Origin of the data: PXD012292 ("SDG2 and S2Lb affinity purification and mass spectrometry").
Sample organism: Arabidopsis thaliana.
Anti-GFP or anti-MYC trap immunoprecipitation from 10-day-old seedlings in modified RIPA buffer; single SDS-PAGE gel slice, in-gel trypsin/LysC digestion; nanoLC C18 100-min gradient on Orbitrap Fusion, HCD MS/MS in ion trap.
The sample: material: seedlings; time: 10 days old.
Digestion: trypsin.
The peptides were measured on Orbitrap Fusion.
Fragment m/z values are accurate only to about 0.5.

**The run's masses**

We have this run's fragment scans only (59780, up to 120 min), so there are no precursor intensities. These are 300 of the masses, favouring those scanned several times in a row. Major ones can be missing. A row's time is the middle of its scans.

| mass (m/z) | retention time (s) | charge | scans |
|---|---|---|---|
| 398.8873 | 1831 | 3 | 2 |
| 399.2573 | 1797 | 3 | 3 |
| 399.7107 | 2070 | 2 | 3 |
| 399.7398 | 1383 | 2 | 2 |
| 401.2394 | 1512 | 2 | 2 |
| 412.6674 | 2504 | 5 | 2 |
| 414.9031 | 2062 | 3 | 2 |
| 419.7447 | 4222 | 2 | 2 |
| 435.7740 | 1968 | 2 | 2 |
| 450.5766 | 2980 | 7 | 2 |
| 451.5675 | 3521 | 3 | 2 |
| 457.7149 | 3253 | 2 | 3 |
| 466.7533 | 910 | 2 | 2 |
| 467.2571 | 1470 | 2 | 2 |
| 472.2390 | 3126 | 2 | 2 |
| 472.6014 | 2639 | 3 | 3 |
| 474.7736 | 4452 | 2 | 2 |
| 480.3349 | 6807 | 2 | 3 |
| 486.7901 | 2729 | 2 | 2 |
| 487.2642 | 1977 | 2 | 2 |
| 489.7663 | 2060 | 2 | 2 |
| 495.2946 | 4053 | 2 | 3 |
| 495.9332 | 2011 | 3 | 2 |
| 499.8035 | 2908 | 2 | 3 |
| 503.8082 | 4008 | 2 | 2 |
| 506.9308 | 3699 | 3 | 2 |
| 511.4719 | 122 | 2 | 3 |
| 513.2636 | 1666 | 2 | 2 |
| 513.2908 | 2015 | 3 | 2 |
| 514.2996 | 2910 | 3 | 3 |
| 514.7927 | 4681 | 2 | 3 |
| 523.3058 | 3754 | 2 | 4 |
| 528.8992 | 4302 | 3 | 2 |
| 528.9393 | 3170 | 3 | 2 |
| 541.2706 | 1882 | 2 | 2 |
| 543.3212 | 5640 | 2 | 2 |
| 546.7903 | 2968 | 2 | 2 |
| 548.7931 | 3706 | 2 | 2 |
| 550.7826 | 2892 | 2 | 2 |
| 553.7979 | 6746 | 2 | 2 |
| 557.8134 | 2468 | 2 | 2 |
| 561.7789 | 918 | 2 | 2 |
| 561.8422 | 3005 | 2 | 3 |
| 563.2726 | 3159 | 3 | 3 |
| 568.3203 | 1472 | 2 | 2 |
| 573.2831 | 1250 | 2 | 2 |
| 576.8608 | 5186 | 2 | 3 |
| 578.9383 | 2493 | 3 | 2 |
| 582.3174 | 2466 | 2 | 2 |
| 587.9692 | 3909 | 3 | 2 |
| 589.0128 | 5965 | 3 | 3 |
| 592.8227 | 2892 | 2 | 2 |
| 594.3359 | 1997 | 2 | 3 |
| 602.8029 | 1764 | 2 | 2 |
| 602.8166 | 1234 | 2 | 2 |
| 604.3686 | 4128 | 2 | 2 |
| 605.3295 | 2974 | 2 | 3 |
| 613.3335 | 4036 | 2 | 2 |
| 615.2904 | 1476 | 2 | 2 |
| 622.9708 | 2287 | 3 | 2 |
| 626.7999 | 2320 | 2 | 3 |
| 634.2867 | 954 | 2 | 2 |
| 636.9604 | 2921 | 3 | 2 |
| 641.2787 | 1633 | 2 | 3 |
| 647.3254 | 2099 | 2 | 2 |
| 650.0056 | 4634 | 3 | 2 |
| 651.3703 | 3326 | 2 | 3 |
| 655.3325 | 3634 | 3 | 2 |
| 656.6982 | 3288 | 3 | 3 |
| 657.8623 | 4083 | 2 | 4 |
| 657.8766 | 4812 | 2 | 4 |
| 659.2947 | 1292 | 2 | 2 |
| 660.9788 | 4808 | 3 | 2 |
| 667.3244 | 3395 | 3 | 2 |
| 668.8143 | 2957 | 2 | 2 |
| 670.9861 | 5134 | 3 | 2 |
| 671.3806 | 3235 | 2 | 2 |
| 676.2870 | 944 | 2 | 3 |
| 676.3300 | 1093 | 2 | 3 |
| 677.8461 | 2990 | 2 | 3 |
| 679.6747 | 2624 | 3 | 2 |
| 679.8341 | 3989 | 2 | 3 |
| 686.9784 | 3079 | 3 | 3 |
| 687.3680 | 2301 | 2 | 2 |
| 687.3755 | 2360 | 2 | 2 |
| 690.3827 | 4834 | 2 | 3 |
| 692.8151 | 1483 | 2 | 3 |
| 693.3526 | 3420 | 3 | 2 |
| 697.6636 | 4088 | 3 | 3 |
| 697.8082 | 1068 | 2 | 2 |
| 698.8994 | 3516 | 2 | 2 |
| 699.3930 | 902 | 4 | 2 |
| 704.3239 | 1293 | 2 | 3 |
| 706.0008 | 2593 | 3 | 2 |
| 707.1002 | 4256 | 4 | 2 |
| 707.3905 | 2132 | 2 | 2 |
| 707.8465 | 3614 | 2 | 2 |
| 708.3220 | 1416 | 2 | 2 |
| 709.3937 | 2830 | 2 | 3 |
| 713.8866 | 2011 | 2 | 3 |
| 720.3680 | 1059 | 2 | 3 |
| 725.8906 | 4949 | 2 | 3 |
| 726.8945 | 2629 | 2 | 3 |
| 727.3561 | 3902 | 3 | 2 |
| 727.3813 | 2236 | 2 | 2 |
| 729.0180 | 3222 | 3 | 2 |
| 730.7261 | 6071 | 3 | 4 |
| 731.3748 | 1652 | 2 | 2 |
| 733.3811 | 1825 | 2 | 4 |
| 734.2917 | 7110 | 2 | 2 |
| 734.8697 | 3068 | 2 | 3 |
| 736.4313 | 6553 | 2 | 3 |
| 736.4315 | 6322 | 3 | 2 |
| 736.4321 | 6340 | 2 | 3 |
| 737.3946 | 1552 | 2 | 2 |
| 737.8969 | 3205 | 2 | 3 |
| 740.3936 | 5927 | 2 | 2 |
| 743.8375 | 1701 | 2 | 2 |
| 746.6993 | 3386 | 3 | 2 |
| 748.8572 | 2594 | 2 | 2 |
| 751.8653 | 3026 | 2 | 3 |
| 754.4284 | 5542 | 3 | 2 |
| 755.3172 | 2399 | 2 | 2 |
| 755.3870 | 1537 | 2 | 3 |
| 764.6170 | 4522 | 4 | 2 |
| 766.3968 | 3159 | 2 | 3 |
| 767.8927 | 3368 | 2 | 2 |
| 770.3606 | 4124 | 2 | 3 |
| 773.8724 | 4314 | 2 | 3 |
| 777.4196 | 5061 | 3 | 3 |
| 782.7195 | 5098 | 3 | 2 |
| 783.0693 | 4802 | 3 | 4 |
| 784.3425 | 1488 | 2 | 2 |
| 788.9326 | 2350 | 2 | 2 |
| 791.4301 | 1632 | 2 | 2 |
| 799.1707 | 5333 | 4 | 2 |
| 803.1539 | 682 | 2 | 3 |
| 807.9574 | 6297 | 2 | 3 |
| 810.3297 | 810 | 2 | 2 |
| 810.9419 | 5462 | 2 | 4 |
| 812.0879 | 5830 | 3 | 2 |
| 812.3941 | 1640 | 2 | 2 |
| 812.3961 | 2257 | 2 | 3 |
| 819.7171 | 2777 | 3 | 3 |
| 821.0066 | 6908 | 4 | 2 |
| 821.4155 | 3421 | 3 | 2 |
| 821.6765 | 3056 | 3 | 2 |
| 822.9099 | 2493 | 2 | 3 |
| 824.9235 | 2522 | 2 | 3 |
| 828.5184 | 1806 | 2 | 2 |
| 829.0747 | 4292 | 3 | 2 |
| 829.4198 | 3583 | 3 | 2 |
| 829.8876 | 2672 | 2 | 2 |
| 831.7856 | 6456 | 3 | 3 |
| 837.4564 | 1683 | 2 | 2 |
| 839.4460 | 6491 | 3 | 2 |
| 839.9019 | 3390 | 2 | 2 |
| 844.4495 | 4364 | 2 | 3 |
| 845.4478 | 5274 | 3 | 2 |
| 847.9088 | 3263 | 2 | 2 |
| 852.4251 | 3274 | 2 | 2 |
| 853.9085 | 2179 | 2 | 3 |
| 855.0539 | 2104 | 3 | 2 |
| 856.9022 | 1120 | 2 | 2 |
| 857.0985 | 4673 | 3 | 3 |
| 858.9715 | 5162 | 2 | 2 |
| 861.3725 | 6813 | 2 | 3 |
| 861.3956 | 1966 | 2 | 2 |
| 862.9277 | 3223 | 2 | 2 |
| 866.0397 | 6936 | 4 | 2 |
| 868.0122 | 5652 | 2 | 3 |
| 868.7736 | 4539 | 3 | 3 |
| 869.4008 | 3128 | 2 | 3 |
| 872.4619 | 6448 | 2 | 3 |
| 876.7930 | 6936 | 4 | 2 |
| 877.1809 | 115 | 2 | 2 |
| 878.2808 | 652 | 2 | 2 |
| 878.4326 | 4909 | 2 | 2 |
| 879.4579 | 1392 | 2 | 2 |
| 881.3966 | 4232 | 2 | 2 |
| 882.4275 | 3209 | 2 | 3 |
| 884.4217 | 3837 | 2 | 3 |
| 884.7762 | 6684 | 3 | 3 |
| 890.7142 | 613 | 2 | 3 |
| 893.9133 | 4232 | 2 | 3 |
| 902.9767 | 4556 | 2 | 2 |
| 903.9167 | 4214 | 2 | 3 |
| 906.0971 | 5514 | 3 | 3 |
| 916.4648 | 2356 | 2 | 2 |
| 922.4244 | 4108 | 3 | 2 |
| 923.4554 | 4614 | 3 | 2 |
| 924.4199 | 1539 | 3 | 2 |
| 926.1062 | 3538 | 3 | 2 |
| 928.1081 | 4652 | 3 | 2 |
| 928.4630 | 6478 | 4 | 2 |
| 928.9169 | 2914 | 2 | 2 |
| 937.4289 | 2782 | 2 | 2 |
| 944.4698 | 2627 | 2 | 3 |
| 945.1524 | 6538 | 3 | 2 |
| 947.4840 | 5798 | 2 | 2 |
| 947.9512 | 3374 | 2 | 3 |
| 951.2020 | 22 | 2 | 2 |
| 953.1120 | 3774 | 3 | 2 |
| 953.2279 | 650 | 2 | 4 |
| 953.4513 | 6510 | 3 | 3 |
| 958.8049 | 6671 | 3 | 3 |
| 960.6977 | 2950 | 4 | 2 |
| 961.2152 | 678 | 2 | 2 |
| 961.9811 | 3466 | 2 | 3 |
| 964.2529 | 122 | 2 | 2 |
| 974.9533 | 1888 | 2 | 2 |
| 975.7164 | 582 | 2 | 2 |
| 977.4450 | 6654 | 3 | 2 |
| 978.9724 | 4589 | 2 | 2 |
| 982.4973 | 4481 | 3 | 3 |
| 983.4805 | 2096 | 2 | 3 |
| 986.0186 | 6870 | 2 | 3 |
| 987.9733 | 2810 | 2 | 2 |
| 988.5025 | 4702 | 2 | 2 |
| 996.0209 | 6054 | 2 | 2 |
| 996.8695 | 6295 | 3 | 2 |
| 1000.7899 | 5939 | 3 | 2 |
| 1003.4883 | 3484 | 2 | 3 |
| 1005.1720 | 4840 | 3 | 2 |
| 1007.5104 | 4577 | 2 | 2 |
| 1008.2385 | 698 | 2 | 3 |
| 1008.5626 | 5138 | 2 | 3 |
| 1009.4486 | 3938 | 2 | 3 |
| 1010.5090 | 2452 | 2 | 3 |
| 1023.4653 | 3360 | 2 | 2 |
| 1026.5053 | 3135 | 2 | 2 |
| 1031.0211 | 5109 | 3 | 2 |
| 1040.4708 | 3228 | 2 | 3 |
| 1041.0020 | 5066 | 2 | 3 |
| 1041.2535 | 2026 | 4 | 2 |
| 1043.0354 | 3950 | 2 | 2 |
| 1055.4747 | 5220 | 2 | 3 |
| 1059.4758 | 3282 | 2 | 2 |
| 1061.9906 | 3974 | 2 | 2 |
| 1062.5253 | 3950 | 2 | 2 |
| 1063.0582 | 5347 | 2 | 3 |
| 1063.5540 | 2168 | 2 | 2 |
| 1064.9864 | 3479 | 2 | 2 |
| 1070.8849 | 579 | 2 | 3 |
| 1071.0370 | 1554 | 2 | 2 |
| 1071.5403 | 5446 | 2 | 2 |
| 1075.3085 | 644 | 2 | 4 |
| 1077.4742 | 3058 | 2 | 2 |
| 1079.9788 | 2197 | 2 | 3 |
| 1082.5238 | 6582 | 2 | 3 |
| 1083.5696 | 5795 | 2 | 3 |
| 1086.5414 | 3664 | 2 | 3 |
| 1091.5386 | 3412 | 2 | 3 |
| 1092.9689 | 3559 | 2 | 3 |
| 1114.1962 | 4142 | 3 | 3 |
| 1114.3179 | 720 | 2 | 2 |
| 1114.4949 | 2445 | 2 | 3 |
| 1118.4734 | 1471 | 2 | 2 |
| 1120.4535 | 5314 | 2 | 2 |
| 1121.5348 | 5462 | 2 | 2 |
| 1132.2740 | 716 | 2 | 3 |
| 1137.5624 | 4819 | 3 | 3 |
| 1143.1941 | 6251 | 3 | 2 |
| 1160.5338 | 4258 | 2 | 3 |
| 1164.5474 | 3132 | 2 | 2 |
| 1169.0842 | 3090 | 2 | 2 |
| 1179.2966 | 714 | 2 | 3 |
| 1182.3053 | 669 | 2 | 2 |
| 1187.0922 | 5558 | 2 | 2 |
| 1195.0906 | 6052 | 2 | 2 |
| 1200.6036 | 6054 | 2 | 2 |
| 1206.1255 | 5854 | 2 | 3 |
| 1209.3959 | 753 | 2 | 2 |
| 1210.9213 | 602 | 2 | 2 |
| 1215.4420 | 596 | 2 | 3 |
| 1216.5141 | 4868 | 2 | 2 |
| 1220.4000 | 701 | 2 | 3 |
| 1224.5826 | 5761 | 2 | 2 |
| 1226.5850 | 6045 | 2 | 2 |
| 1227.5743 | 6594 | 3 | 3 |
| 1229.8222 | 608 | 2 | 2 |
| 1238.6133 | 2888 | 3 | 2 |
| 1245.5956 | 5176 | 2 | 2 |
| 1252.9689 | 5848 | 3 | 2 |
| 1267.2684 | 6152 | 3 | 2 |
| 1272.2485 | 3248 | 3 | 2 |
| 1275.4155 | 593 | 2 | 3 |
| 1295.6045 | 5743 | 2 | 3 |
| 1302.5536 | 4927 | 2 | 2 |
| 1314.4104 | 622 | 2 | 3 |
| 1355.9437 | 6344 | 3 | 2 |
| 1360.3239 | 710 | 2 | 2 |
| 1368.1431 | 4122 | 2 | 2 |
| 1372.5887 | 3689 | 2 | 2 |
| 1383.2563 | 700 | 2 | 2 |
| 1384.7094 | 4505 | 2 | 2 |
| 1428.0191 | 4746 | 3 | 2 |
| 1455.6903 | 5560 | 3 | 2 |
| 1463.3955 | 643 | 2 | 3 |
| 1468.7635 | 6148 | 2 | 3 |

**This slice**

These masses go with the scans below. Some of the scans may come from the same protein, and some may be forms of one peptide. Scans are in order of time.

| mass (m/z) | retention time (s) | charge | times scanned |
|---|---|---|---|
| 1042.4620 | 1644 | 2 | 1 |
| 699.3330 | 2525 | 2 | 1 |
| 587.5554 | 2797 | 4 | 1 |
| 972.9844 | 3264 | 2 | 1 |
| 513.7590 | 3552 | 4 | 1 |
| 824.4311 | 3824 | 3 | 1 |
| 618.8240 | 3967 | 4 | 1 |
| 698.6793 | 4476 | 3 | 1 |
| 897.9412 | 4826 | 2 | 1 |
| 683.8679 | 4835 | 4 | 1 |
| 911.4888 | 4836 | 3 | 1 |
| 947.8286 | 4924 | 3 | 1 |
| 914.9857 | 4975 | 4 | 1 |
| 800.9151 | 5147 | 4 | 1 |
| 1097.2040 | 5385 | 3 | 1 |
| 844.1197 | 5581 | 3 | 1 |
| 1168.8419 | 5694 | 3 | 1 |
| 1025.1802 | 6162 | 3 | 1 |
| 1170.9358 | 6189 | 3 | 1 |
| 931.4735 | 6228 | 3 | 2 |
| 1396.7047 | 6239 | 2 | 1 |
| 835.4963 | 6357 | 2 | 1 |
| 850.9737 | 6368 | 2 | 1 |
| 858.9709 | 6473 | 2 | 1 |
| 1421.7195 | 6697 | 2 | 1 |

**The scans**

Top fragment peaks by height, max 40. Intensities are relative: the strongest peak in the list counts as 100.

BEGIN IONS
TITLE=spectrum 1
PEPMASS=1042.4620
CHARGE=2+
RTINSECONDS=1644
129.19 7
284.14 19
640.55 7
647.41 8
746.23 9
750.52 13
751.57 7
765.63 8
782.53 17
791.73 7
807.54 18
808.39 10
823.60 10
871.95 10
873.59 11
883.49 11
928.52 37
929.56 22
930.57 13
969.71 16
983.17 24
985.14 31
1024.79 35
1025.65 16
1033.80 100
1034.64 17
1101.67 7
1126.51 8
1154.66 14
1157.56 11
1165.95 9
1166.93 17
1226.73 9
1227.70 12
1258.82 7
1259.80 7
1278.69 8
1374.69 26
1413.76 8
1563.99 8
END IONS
What it could be:
* EGNQNQWTQDHVFTDHK: firm
Source protein: Protein transport protein SEC13 homolog B (SEC13B, O64740)
Peak assignments:
129.19  y1-H2O
284.14  y2 or b3-NH3
647.41  y5
746.23  y6
883.49  y7
1033.80  precursor-H2O++
1126.51  y9
1227.70  y10
1413.76  y11

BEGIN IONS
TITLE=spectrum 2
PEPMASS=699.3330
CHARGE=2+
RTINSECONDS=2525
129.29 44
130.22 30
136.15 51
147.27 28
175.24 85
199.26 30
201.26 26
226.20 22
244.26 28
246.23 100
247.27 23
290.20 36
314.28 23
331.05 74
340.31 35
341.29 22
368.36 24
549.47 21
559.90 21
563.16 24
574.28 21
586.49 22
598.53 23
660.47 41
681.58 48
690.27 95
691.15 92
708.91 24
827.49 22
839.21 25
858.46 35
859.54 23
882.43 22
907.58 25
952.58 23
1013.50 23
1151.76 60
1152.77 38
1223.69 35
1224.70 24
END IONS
What it could be: no peptide assigned

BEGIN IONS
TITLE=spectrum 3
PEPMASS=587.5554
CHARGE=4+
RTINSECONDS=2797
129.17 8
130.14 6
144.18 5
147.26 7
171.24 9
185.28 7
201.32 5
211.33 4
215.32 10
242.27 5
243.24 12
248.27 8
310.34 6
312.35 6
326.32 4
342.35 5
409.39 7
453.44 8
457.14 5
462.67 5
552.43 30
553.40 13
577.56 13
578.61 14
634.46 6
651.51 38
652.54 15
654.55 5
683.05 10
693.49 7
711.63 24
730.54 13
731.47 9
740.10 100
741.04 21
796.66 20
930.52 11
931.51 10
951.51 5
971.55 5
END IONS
What it could be: unassigned

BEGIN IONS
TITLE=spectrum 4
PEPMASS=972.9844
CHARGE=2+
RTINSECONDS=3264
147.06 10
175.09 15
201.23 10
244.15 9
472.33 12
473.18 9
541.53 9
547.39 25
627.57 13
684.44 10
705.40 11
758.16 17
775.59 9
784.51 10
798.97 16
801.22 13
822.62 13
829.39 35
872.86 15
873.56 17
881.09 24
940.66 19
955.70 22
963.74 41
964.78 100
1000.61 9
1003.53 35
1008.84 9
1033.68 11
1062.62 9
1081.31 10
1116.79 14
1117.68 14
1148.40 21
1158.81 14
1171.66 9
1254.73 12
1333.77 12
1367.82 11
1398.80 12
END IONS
What it could be:
* VTTEFNHINNLDLVC[+57.0215]R: firm
Source protein: Phytochrome-associated serine/threonine-protein phosphatase 1 (FYPP1, Q9SX52)
Peak assignments:
175.09  y1
201.23  b2
547.39  y4
627.57  y10++
684.44  y11++
758.16  y12++
775.59  y6
822.62  y13++
829.39  b7
963.74  precursor-H2O++
1003.53  y8
1116.79  y9
1367.82  y11
1398.80  b12

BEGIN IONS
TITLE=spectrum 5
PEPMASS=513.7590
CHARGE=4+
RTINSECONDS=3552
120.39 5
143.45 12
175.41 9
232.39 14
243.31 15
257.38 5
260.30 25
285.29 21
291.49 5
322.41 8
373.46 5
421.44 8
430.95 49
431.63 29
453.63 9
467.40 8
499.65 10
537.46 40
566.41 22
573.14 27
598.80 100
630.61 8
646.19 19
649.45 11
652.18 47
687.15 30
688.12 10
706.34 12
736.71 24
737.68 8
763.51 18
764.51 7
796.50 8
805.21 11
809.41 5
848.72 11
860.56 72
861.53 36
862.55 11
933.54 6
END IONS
What it could be:
* VC[+57.0215]PSHVLDFHPGDAFVVR: firm
Source protein: Beta carbonic anhydrase 2, chloroplastic (BCA2, P42737)
Peak assignments:
120.39  imm(F)
175.41  y1
257.38  y2-NH3
260.30  b2
291.49  b5++
373.46  y3
430.95  b11+++ or y8++
499.65  y9++
566.41  y15+++
573.14  y10++
598.80  y16+++
630.61  y11++
687.15  y12++
706.34  y6
736.71  y13++
763.51  y7
764.51  y7 iso1
805.21  y14++
848.72  y15++
860.56  y8
861.53  y8 iso1

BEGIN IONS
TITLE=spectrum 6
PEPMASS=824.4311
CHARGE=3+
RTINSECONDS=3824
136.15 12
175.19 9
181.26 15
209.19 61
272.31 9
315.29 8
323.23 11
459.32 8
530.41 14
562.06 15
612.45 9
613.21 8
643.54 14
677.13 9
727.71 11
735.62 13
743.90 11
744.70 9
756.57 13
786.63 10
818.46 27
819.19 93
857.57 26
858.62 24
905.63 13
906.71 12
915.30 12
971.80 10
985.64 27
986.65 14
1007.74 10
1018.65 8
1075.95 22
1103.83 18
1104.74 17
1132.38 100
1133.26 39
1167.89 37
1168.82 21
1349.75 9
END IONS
What it could be:
* HAGGPWELGLTETHQTLIANGLR: firm
Source protein: Ferredoxin-dependent glutamate synthase 1, chloroplastic/mitochondrial (GLU1, Q9ZNZ7)
Peak assignments:
175.19  y1
181.26  a2
209.19  b2
323.23  b4
459.32  y4
530.41  y5
562.06  y10++
612.45  y11++
643.54  y6
677.13  y12++
727.71  y13++
743.90  b14++
756.57  y7
857.57  y8
905.63  b9
915.30  b17++
971.80  b18++
985.64  y9
986.65  y9 iso1
1018.65  b10
1103.83  y20++
1132.38  y21++
1167.89  y22++
1349.75  b13

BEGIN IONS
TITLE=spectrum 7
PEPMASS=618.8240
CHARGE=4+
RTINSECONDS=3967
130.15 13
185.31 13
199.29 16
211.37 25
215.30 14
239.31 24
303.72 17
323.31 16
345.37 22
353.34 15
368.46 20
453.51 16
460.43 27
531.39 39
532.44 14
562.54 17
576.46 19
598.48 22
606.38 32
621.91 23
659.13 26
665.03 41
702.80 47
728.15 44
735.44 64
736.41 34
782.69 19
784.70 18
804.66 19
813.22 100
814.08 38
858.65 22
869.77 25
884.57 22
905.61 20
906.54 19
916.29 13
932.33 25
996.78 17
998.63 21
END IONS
Relative to scan 6, the neutral mass is about 1.00 Da heavier. The peaks in common include scan 6's b4, b9, y10++ and y13++.
What it could be:
* HAGGPWELGLTETHQTLIAN[+0.9840]GLR: firm
Source protein: Ferredoxin-dependent glutamate synthase 1, chloroplastic/mitochondrial (GLU1, Q9ZNZ7)
Peak assignments:
303.72  b6++
323.31  b4
345.37  y3
368.46  b7++
453.51  b9++
460.43  y4
531.39  y5
532.44  y5 iso1
562.54  y10++
606.38  b6
728.15  y13++
735.44  b7
736.41  b7 iso1
784.70  y14++
813.22  y15++
858.65  y8
869.77  y16++
905.61  b9

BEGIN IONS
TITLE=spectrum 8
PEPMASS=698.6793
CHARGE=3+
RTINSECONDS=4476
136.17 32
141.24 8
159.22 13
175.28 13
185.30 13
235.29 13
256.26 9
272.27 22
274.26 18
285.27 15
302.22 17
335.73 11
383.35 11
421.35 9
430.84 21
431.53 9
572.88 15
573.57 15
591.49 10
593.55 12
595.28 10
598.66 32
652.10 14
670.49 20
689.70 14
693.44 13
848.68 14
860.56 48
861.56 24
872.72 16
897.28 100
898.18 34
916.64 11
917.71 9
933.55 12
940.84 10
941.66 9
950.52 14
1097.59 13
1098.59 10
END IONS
Against scan 5, this peptide measures about 42.01 Da heavier. Recurring here: scan 5's y1, y8, y10++, y15++ and y16+++. Shifted by that mass: that scan's b2 to 302.22.
What it could be:
* [+42.0106]-VC[+57.0215]PSHVLDFHPGDAFVVR: good
Source protein: Beta carbonic anhydrase 2, chloroplastic (BCA2, P42737)
Peak assignments:
175.28  y1
256.26  y2-H2O
274.26  y2
302.22  b2
430.84  y8++
572.88  y10++
591.49  y5
598.66  y16+++
848.68  y15++
860.56  y8
897.28  y16++
950.52  b8
1097.59  b9
1098.59  b9 iso1

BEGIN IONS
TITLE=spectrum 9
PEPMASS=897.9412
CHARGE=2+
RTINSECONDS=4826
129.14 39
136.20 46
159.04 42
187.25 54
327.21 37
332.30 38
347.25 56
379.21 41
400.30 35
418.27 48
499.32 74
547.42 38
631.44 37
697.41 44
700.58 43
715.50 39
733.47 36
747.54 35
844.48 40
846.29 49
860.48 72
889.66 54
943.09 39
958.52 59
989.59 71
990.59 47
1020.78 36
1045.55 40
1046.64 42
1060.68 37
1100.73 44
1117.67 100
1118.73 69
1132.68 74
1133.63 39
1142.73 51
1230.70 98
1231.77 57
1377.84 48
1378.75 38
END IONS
What it could be:
* SVC[+57.0215]AFLQELNDSVNAK: firm
Source protein: NEDD8-activating enzyme E1 regulatory subunit AXR1 (AXR1, P42744)
Peak assignments:
129.14  y1-H2O
187.25  b2
332.30  y3
347.25  b3
400.30  b4-H2O
418.27  b4
547.42  b5-H2O
747.54  y7
860.48  y8
989.59  y9
990.59  y9 iso1
1117.67  y10
1118.73  y10 iso1
1230.70  y11
1231.77  y11 iso1
1377.84  y12
1378.75  y12 iso1

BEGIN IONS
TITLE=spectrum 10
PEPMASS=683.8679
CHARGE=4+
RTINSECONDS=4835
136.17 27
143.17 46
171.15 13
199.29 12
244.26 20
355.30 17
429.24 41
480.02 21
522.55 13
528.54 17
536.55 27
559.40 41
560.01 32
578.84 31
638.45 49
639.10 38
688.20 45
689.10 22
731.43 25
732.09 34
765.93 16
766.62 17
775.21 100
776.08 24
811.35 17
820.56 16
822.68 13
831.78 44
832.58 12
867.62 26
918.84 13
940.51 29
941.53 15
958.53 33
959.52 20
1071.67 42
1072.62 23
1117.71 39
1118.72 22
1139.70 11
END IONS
What it could be:
* TQHLDLSYLLSSVGTPSLSSTEIRK: good
Source protein: Ferredoxin-dependent glutamate synthase 1, chloroplastic/mitochondrial (GLU1, Q9ZNZ7)
Peak assignments:
136.17  imm(Y)
480.02  b8++
536.55  b9++
559.40  y10++
638.45  y12++
688.20  y13++
731.43  y14++
765.93  y15-H2O++
775.21  y15++
820.56  y7
822.68  y16-H2O++
831.78  y16++
940.51  b8-H2O
958.53  b8
959.52  b8 iso1
1071.67  b9
1072.62  b9 iso1
1117.71  y10
1118.72  y10 iso1

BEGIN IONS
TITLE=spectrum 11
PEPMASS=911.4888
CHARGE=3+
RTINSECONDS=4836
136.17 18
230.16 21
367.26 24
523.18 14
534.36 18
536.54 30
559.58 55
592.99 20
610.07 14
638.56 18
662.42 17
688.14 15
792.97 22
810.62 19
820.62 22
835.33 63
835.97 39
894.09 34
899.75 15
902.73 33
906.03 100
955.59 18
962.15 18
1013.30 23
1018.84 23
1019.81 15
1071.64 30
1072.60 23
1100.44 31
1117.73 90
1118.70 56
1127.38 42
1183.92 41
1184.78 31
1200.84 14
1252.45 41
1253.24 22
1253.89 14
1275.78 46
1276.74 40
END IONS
Same neutral mass as scan 10, at another charge and at about the same time. Shared peaks include that scan's b9, b9++, y7, y10, y10++, y12++ and y13++.
What it could be:
* TQHLDLSYLLSSVGTPSLSSTEIRK: good
Source protein: Ferredoxin-dependent glutamate synthase 1, chloroplastic/mitochondrial (GLU1, Q9ZNZ7)
Peak assignments:
136.17  imm(Y)
230.16  b2
367.26  b3
536.54  b9++
559.58  y10++
592.99  b10++
610.07  y11++
638.56  y12++
688.14  y13++
820.62  y7
835.33  y23+++
1013.30  y19++
1071.64  b9
1072.60  b9 iso1
1117.73  y10
1118.70  y10 iso1
1127.38  y21++
1183.92  y22++
1252.45  y23++
1275.78  y12
1276.74  y12 iso1

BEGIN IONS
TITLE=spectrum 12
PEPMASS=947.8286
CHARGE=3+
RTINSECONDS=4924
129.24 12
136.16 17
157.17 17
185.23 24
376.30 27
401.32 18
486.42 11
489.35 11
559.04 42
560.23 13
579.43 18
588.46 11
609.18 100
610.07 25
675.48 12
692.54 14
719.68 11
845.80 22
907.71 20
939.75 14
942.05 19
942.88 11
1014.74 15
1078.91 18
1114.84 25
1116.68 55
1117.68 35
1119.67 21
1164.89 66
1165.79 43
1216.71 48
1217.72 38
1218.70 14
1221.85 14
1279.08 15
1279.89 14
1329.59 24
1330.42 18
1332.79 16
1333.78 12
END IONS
What it could be:
* LATDITAETLGFTKYPPAYLSPEASGK: good
Source protein: GDSL esterase/lipase APG (APG, Q9LU14)
Peak assignments:
129.24  y1-H2O
136.16  imm(Y)
157.17  a2
185.23  b2
401.32  b4
486.42  a5
588.46  y6
609.18  y12++
675.48  y7
719.68  y20+++
942.05  precursor-H2O+++
1078.91  y20++
1119.67  y11
1164.89  y22++
1216.71  y12
1217.72  y12 iso1
1279.08  y24++
1329.59  y25++

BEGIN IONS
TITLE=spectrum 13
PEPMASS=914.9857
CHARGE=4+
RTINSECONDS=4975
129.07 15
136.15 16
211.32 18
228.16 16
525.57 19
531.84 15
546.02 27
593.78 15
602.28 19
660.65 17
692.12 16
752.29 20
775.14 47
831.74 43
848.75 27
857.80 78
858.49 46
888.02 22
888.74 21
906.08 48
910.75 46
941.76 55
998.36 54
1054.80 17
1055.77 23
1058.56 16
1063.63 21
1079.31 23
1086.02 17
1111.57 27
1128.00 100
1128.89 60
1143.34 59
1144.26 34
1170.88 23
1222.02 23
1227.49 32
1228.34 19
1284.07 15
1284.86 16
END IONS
What it could be:
* KQEVHTNGPVLDDDILADPLVIDAIENEKVVEK at M+1: tentative
* KQEVHTNGPVLDDDIIADPLVIDAIENEKVVEK at M+1: tentative
The sequence fits with Ile and with Leu.
Source protein: Ferredoxin-dependent glutamate synthase 1, chloroplastic/mitochondrial (GLU1, Q9ZNZ7)
Peak assignments (best match):
129.07  y1-H2O or b2++
546.02  b10++
602.28  y5 or b11++
775.14  b14++
831.74  b15++
848.75  y15++
888.02  b16++
906.08  y16++
941.76  y17++
998.36  y18++
1054.80  y19++
1086.02  b20++
1128.00  b31+++ or y31-H2O+++
1170.88  b32+++ or y32-H2O+++
1227.49  y22++
1284.07  y23++

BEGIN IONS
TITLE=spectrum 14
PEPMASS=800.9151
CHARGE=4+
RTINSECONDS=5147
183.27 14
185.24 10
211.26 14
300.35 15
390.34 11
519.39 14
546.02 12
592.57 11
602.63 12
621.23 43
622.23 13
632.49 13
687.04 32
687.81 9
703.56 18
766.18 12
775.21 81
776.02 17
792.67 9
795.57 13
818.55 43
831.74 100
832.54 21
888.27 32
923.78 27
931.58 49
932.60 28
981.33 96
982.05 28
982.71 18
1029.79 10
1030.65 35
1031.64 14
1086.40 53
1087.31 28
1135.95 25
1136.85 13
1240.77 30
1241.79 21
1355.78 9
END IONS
What it could be:
* KQEVHTNGPVLDDDILADPLVIDAIENEK: tentative
* KQEVHTNGPVLDDDIIADPLVIDAIENEK: tentative
The sequence fits with Ile and with Leu.
Source protein: Ferredoxin-dependent glutamate synthase 1, chloroplastic/mitochondrial (GLU1, Q9ZNZ7)
Peak assignments (best match):
390.34  y3
519.39  y4
546.02  b10++
592.57  b16+++
602.63  b11++
621.23  y11++
632.49  y5
687.04  b19+++
703.56  y6
766.18  b14-H2O++
775.21  b14++
795.57  b22+++
818.55  y7
831.74  b15++
888.27  b16++
923.78  b17++
931.58  y8
932.60  y8 iso1
981.33  b18++
1029.79  b19++
1030.65  y9
1031.64  y9 iso1
1086.40  b20++
1135.95  b21++
1240.77  y11
1241.79  y11 iso1
1355.78  y12

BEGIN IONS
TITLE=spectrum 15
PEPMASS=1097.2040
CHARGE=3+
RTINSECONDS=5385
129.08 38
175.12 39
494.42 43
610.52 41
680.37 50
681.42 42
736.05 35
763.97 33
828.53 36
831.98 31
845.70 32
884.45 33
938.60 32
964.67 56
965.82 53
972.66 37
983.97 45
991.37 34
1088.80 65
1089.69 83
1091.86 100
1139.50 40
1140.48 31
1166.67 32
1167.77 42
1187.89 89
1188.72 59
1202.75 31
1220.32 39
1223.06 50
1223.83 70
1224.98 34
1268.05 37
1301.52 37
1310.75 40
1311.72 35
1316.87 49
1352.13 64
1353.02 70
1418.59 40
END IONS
What it could be:
* SSVNSIAWAPHDIGLSLAC[+57.0215]GSSDGNISVFTAR: good
Source protein: Protein transport protein SEC13 homolog B (SEC13B, O64740)
Peak assignments:
175.12  y1 or b2
494.42  y4
680.37  y6
736.05  y14++
964.67  y9
1139.50  y22++
1166.67  y11
1187.89  y23++
1223.06  y24++
1310.75  y13
1311.72  y13 iso1
1352.13  y26++

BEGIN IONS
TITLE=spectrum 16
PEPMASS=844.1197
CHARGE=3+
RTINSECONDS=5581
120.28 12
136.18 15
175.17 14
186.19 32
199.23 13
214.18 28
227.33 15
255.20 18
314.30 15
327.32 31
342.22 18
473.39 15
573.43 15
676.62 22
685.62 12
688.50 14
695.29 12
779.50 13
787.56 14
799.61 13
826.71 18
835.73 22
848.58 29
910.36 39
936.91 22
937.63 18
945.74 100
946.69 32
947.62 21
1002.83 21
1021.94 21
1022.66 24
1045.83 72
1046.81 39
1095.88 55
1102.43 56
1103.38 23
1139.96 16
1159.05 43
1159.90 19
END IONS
What it could be:
* NVLLSLASTQDELEEAKELTGIR at M+1: good
Source protein: Pentatricopeptide repeat-containing protein At3g59040 (At3g59040, Q9LYT2)
Peak assignments:
175.17  y1
186.19  a2
214.18  b2
327.32  b3
573.43  y10++
688.50  y6
848.58  b16-H2O++
910.36  y16++
945.74  y17++
1045.83  y19++
1102.43  y20++
1159.05  y21++

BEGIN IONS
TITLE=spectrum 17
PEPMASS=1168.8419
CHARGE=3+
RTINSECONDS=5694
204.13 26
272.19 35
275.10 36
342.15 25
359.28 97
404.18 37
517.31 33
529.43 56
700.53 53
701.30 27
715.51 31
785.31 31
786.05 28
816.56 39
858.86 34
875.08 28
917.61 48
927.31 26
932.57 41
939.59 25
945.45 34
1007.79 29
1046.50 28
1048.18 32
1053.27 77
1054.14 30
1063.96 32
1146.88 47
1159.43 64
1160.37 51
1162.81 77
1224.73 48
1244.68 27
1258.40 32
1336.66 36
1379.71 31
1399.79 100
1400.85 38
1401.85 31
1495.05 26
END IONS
What it could be:
* NC[+57.0215]EIPHEGPFC[+57.0215]DLM[+15.9949]WSDPEDIETWAVSPR at M+1: fair
* NC[+57.0215]EIPHEGPFC[+57.0215]DLMW[+15.9949]SDPEDIETWAVSPR at M+1: speculative
The peaks do not settle the modification site.
Source protein: Phytochrome-associated serine/threonine-protein phosphatase 1 (FYPP1, Q9SX52) (or a close relative)
Peak assignments (best match):
272.19  y2
275.10  b2
342.15  y3-NH3
359.28  y3
404.18  b3
517.31  b4
529.43  y5
700.53  y12++
715.51  y6
785.31  b13++
816.56  y7
858.86  b14++
945.45  y8
1053.27  b17++
1162.81  precursor-H2O+++
1399.79  y12
1400.85  y12 iso1

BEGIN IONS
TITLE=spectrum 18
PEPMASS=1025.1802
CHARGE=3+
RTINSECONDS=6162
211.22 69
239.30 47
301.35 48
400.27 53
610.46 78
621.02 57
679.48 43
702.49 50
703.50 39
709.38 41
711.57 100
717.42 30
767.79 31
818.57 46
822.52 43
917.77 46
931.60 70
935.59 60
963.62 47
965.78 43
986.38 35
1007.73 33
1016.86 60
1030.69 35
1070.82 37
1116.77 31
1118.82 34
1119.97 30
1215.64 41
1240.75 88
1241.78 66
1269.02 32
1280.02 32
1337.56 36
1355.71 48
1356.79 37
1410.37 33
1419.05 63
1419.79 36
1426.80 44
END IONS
What it could be:
* QEVHTN[+0.9840]GPVLDDDILADPLVIDAIENEK: speculative
* QEVHTN[+0.9840]GPVLDDDIIADPLVIDAIENEK: speculative
The sequence fits with Ile and with Leu.
Source protein: Ferredoxin-dependent glutamate synthase 1, chloroplastic/mitochondrial (GLU1, Q9ZNZ7), if the peptide is right
Peak assignments (best match):
621.02  y11++
703.50  y6
711.57  b13++
767.79  b14++
818.57  y7
917.77  b17++
931.60  y8
963.62  b9
1030.69  y9
1240.75  y11
1241.78  y11 iso1
1355.71  y12
1356.79  y12 iso1
1426.80  y13

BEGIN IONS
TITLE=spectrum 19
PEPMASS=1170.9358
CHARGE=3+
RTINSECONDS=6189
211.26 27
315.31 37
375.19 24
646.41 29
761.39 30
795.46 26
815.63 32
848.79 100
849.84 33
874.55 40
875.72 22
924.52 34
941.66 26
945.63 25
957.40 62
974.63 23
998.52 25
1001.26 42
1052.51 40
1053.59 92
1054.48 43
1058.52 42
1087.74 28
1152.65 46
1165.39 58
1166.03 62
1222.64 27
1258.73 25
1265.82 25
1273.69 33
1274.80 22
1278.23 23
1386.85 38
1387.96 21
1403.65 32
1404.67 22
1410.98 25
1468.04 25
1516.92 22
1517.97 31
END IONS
What it could be:
* [-17.0265]-QEVHTNGPVLDDDILADPLVIDAIENEKVVEK: tentative
* [-17.0265]-QEVHTNGPVLDDDIIADPLVIDAIENEKVVEK: tentative
The sequence fits with Ile and with Leu.
Source protein: Ferredoxin-dependent glutamate synthase 1, chloroplastic/mitochondrial (GLU1, Q9ZNZ7)
Peak assignments (best match):
375.19  y3 or b7++
815.63  b15++
848.79  y15++
941.66  y17++
945.63  b9
957.40  b18++
974.63  y8
998.52  y18++
1058.52  b10
1087.74  y9
1273.69  y11
1274.80  y11 iso1
1386.85  y12
1387.96  y12 iso1
1403.65  b13
1404.67  b13 iso1
1516.92  b14
1517.97  y28++

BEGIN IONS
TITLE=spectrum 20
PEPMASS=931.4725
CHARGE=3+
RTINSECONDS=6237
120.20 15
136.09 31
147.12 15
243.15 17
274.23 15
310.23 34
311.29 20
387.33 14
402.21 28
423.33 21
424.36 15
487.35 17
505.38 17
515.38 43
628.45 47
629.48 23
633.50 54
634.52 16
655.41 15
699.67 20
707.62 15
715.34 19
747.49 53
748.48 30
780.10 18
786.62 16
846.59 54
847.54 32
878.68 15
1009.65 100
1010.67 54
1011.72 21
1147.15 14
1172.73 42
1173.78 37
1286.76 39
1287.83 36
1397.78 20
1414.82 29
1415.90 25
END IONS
What it could be:
* GAIC[+57.0215]LLSAGSSDFVQNYYVNPLLYK: firm
Source protein: GDSL esterase/lipase APG (APG, Q9LU14)
Peak assignments:
120.20  imm(F)
136.09  imm(Y)
147.12  y1
310.23  y2
402.21  b4
423.33  y3
487.35  a5
505.38  y8++
515.38  b5
628.45  b6
629.48  b6 iso1
633.50  y5
634.52  y5 iso1
715.34  b7
747.49  y6
748.48  y6 iso1
786.62  b8
846.59  y7
847.54  y7 iso1
1009.65  y8
1010.67  y8 iso1
1172.73  y9
1173.78  y9 iso1
1286.76  y10
1287.83  y10 iso1
1397.78  y11-NH3
1414.82  y11
1415.90  y11 iso1

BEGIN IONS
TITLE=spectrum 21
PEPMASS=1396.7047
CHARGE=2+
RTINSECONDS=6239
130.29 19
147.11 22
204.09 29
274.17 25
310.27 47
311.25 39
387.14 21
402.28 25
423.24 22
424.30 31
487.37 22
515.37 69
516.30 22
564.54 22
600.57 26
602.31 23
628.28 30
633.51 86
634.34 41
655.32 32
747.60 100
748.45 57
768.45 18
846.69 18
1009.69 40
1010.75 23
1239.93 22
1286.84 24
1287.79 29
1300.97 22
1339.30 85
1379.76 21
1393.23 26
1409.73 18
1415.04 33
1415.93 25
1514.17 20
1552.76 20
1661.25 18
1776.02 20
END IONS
Same neutral mass as scan 20, at another charge and at about the same time. The peaks in common include scan 20's y1, y2, y3, y5, y6, y7, y8 and y10.
What it could be:
* GAIC[+57.0215]LLSAGSSDFVQNYYVNPLLYK: firm
Source protein: GDSL esterase/lipase APG (APG, Q9LU14)
Peak assignments:
147.11  y1
310.27  y2
402.28  b4
423.24  y3
487.37  a5
515.37  b5
516.30  b5 iso1
600.57  a6
628.28  b6
633.51  y5
634.34  y5 iso1
747.60  y6
748.45  y6 iso1
768.45  b8-H2O
846.69  y7
1009.69  y8
1010.75  y8 iso1
1286.84  y10
1776.02  y14

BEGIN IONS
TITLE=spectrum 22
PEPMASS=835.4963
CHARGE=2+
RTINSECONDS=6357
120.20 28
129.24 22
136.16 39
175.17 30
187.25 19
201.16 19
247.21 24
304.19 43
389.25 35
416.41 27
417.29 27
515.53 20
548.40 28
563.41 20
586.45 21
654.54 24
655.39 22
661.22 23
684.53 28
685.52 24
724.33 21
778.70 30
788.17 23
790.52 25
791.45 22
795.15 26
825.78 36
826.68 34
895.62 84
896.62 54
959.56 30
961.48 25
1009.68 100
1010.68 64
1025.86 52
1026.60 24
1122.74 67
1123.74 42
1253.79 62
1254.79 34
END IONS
What it could be:
* VFGLMINPLVLQGIR: firm
Source protein: Pyruvate, phosphate dikinase regulatory protein 1, chloroplastic (RP1, O49562)
Peak assignments:
120.20  imm(F)
175.17  y1
247.21  b2
304.19  b3
417.29  b4
548.40  b5
586.45  y5
685.52  y6
895.62  y8
896.62  y8 iso1
1009.68  y9
1010.68  y9 iso1
1122.74  y10
1123.74  y10 iso1
1253.79  y11
1254.79  y11 iso1

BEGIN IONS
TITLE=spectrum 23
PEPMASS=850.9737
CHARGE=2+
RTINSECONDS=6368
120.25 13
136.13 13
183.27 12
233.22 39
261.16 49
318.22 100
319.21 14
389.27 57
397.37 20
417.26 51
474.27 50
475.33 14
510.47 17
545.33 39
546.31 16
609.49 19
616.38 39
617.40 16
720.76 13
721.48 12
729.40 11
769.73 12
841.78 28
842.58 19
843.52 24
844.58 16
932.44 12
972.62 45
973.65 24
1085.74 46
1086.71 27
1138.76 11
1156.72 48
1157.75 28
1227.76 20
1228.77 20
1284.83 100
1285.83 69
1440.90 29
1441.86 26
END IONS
What it could be:
* [+26.0157]-YAGVGAAIEYAVLHLK: good
Source protein: Beta carbonic anhydrase 2, chloroplastic (BCA2, P42737)
Peak assignments:
136.13  imm(Y)
233.22  a2
261.16  b2
318.22  b3
389.27  a4
397.37  y3
417.26  b4
474.27  b5
475.33  b5 iso1
510.47  y4
545.33  b6
546.31  b6 iso1
609.49  y5
616.38  b7
617.40  b7 iso1
729.40  b8
843.52  y7
844.58  y7 iso1
972.62  y8
973.65  y8 iso1
1085.74  y9
1086.71  y9 iso1
1138.76  y10-H2O
1156.72  y10
1157.75  y10 iso1
1227.76  y11
1228.77  y11 iso1
1284.83  y12
1285.83  y12 iso1
1440.90  y14
1441.86  b14

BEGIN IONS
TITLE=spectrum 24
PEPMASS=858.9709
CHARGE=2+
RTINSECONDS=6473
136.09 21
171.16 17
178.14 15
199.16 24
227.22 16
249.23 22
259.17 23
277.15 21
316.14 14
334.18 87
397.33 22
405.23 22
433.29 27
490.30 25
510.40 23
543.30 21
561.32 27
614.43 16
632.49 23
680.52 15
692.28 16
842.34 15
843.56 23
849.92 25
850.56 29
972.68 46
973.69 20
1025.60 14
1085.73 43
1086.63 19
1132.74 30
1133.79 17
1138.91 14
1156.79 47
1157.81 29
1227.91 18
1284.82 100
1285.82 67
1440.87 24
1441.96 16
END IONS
Compared with scan 23, this peptide measures about 15.99 Da heavier. Shared peaks include scan 23's y4, y7, y8, y9, y10, y11, y12 and y14. Shifted by that mass: that scan's b2 to 277.15, b3 to 334.18, b4 to 433.29, b5 to 490.30, b6 to 561.32.
What it could be:
* [+42.0106]-YAGVGAAIEYAVLHLK: good
Source protein: Beta carbonic anhydrase 2, chloroplastic (BCA2, P42737)
Peak assignments:
136.09  imm(Y)
178.14  a1
249.23  a2
259.17  b2-H2O
277.15  b2
316.14  b3-H2O
334.18  b3
397.33  y3
405.23  a4
433.29  b4
490.30  b5
510.40  y4
543.30  b6-H2O
561.32  b6
614.43  b7-H2O or y11++
632.49  b7
680.52  y6
843.56  y7
849.92  precursor-H2O++
972.68  y8
973.69  y8 iso1
1085.73  y9
1086.63  y9 iso1
1156.79  y10
1157.81  y10 iso1
1227.91  y11
1284.82  y12
1285.82  y12 iso1
1440.87  y14
1441.96  y14 iso1

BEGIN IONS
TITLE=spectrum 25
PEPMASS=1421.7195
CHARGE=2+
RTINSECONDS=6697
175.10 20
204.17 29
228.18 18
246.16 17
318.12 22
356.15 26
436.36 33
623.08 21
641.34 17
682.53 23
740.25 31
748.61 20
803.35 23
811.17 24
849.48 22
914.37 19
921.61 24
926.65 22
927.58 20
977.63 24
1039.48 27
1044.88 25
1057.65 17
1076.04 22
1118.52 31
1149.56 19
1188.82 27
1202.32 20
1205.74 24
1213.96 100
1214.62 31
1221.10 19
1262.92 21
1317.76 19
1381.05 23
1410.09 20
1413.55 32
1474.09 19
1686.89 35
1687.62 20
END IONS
What it could be:
* IGFVPEEATIVGNTC[+57.0215]LYGATGGQIFAR at M+1: good
Source protein: Ferredoxin-dependent glutamate synthase 1, chloroplastic/mitochondrial (GLU1, Q9ZNZ7)
Peak assignments:
175.10  y1
228.18  y2-H2O
246.16  y2
318.12  b3
748.61  y7
849.48  y8
926.65  b9-H2O
977.63  y10
1039.48  b10-H2O
1057.65  b10
1213.96  b12
1262.92  y24++
1413.55  y13

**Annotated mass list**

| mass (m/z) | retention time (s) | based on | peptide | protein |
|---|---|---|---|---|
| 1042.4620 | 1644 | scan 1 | EGNQNQWTQDHVFTDHK | SEC13B |
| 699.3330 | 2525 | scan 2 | unassigned | - |
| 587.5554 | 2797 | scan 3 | unassigned | - |
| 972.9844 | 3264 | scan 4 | VTTEFNHINNLDLVC[+57.0215]R | FYPP1 |
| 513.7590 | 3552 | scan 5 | VC[+57.0215]PSHVLDFHPGDAFVVR | BCA2 |
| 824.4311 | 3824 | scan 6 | HAGGPWELGLTETHQTLIANGLR | GLU1 |
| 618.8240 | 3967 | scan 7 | HAGGPWELGLTETHQTLIAN[+0.9840]GLR | GLU1 |
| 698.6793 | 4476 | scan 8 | [+42.0106]-VC[+57.0215]PSHVLDFHPGDAFVVR | BCA2 |
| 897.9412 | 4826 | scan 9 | SVC[+57.0215]AFLQELNDSVNAK | AXR1 |
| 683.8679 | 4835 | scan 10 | TQHLDLSYLLSSVGTPSLSSTEIRK | GLU1 |
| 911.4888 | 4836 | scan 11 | TQHLDLSYLLSSVGTPSLSSTEIRK | GLU1 |
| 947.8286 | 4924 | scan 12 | LATDITAETLGFTKYPPAYLSPEASGK | APG |
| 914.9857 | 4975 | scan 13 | KQEVHTNGPVLDDDILADPLVIDAIENEKVVEK at M+1 (I or L uncertain) | GLU1 |
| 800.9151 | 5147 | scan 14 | KQEVHTNGPVLDDDILADPLVIDAIENEK (I or L uncertain) | GLU1 |
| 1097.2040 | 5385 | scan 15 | SSVNSIAWAPHDIGLSLAC[+57.0215]GSSDGNISVFTAR | SEC13B |
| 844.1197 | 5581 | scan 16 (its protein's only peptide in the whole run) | NVLLSLASTQDELEEAKELTGIR at M+1 | At3g59040 (rests on one peptide) |
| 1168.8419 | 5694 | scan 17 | NC[+57.0215]EIPHEGPFC[+57.0215]DLM[+15.9949]WSDPEDIETWAVSPR at M+1 (site uncertain) | FYPP1 (or a close relative) |
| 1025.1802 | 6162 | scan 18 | QEVHTN[+0.9840]GPVLDDDILADPLVIDAIENEK (only a guess) | GLU1, if the peptide is right |
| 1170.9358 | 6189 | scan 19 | [-17.0265]-QEVHTNGPVLDDDILADPLVIDAIENEKVVEK (I or L uncertain) | GLU1 |
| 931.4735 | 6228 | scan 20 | GAIC[+57.0215]LLSAGSSDFVQNYYVNPLLYK | APG |
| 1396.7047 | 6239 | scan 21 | GAIC[+57.0215]LLSAGSSDFVQNYYVNPLLYK | APG |
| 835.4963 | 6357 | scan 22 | VFGLMINPLVLQGIR | RP1 |
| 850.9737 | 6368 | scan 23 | [+26.0157]-YAGVGAAIEYAVLHLK | BCA2 |
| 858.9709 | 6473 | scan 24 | [+42.0106]-YAGVGAAIEYAVLHLK | BCA2 |
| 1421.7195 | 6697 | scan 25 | IGFVPEEATIVGNTC[+57.0215]LYGATGGQIFAR at M+1 | GLU1 |

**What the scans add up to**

- Scans 1 and 15: 2 peptides of Protein transport protein SEC13 homolog B (SEC13B, O64740). These scans cover residues 87-135 of its 302 residues.
- Scans 4 and 17: 2 peptides of Phytochrome-associated serine/threonine-protein phosphatase 1 (FYPP1, Q9SX52). These scans cover residues 179-207 and 217-232 of its 303 residues. 1 of the peptides could also come from a close relative.
- Scans 5, 8, 23 and 24: 2 peptides of Beta carbonic anhydrase 2, chloroplastic (BCA2, P42737). These scans cover residues 167-184 and 198-213 of its 331 residues.
- Scans 6, 7, 10, 11, 13, 14, 19 and 25: 6 peptides of Ferredoxin-dependent glutamate synthase 1, chloroplastic/mitochondrial (GLU1, Q9ZNZ7). These scans cover residues 1175-1197, 1313-1369 and 1450-1476 of its 1622 residues. Scan 18 may belong here too.
- Scans 12, 20 and 21: 2 peptides of GDSL esterase/lipase APG (APG, Q9LU14). These scans cover residues 76-102 and 159-183 of its 353 residues.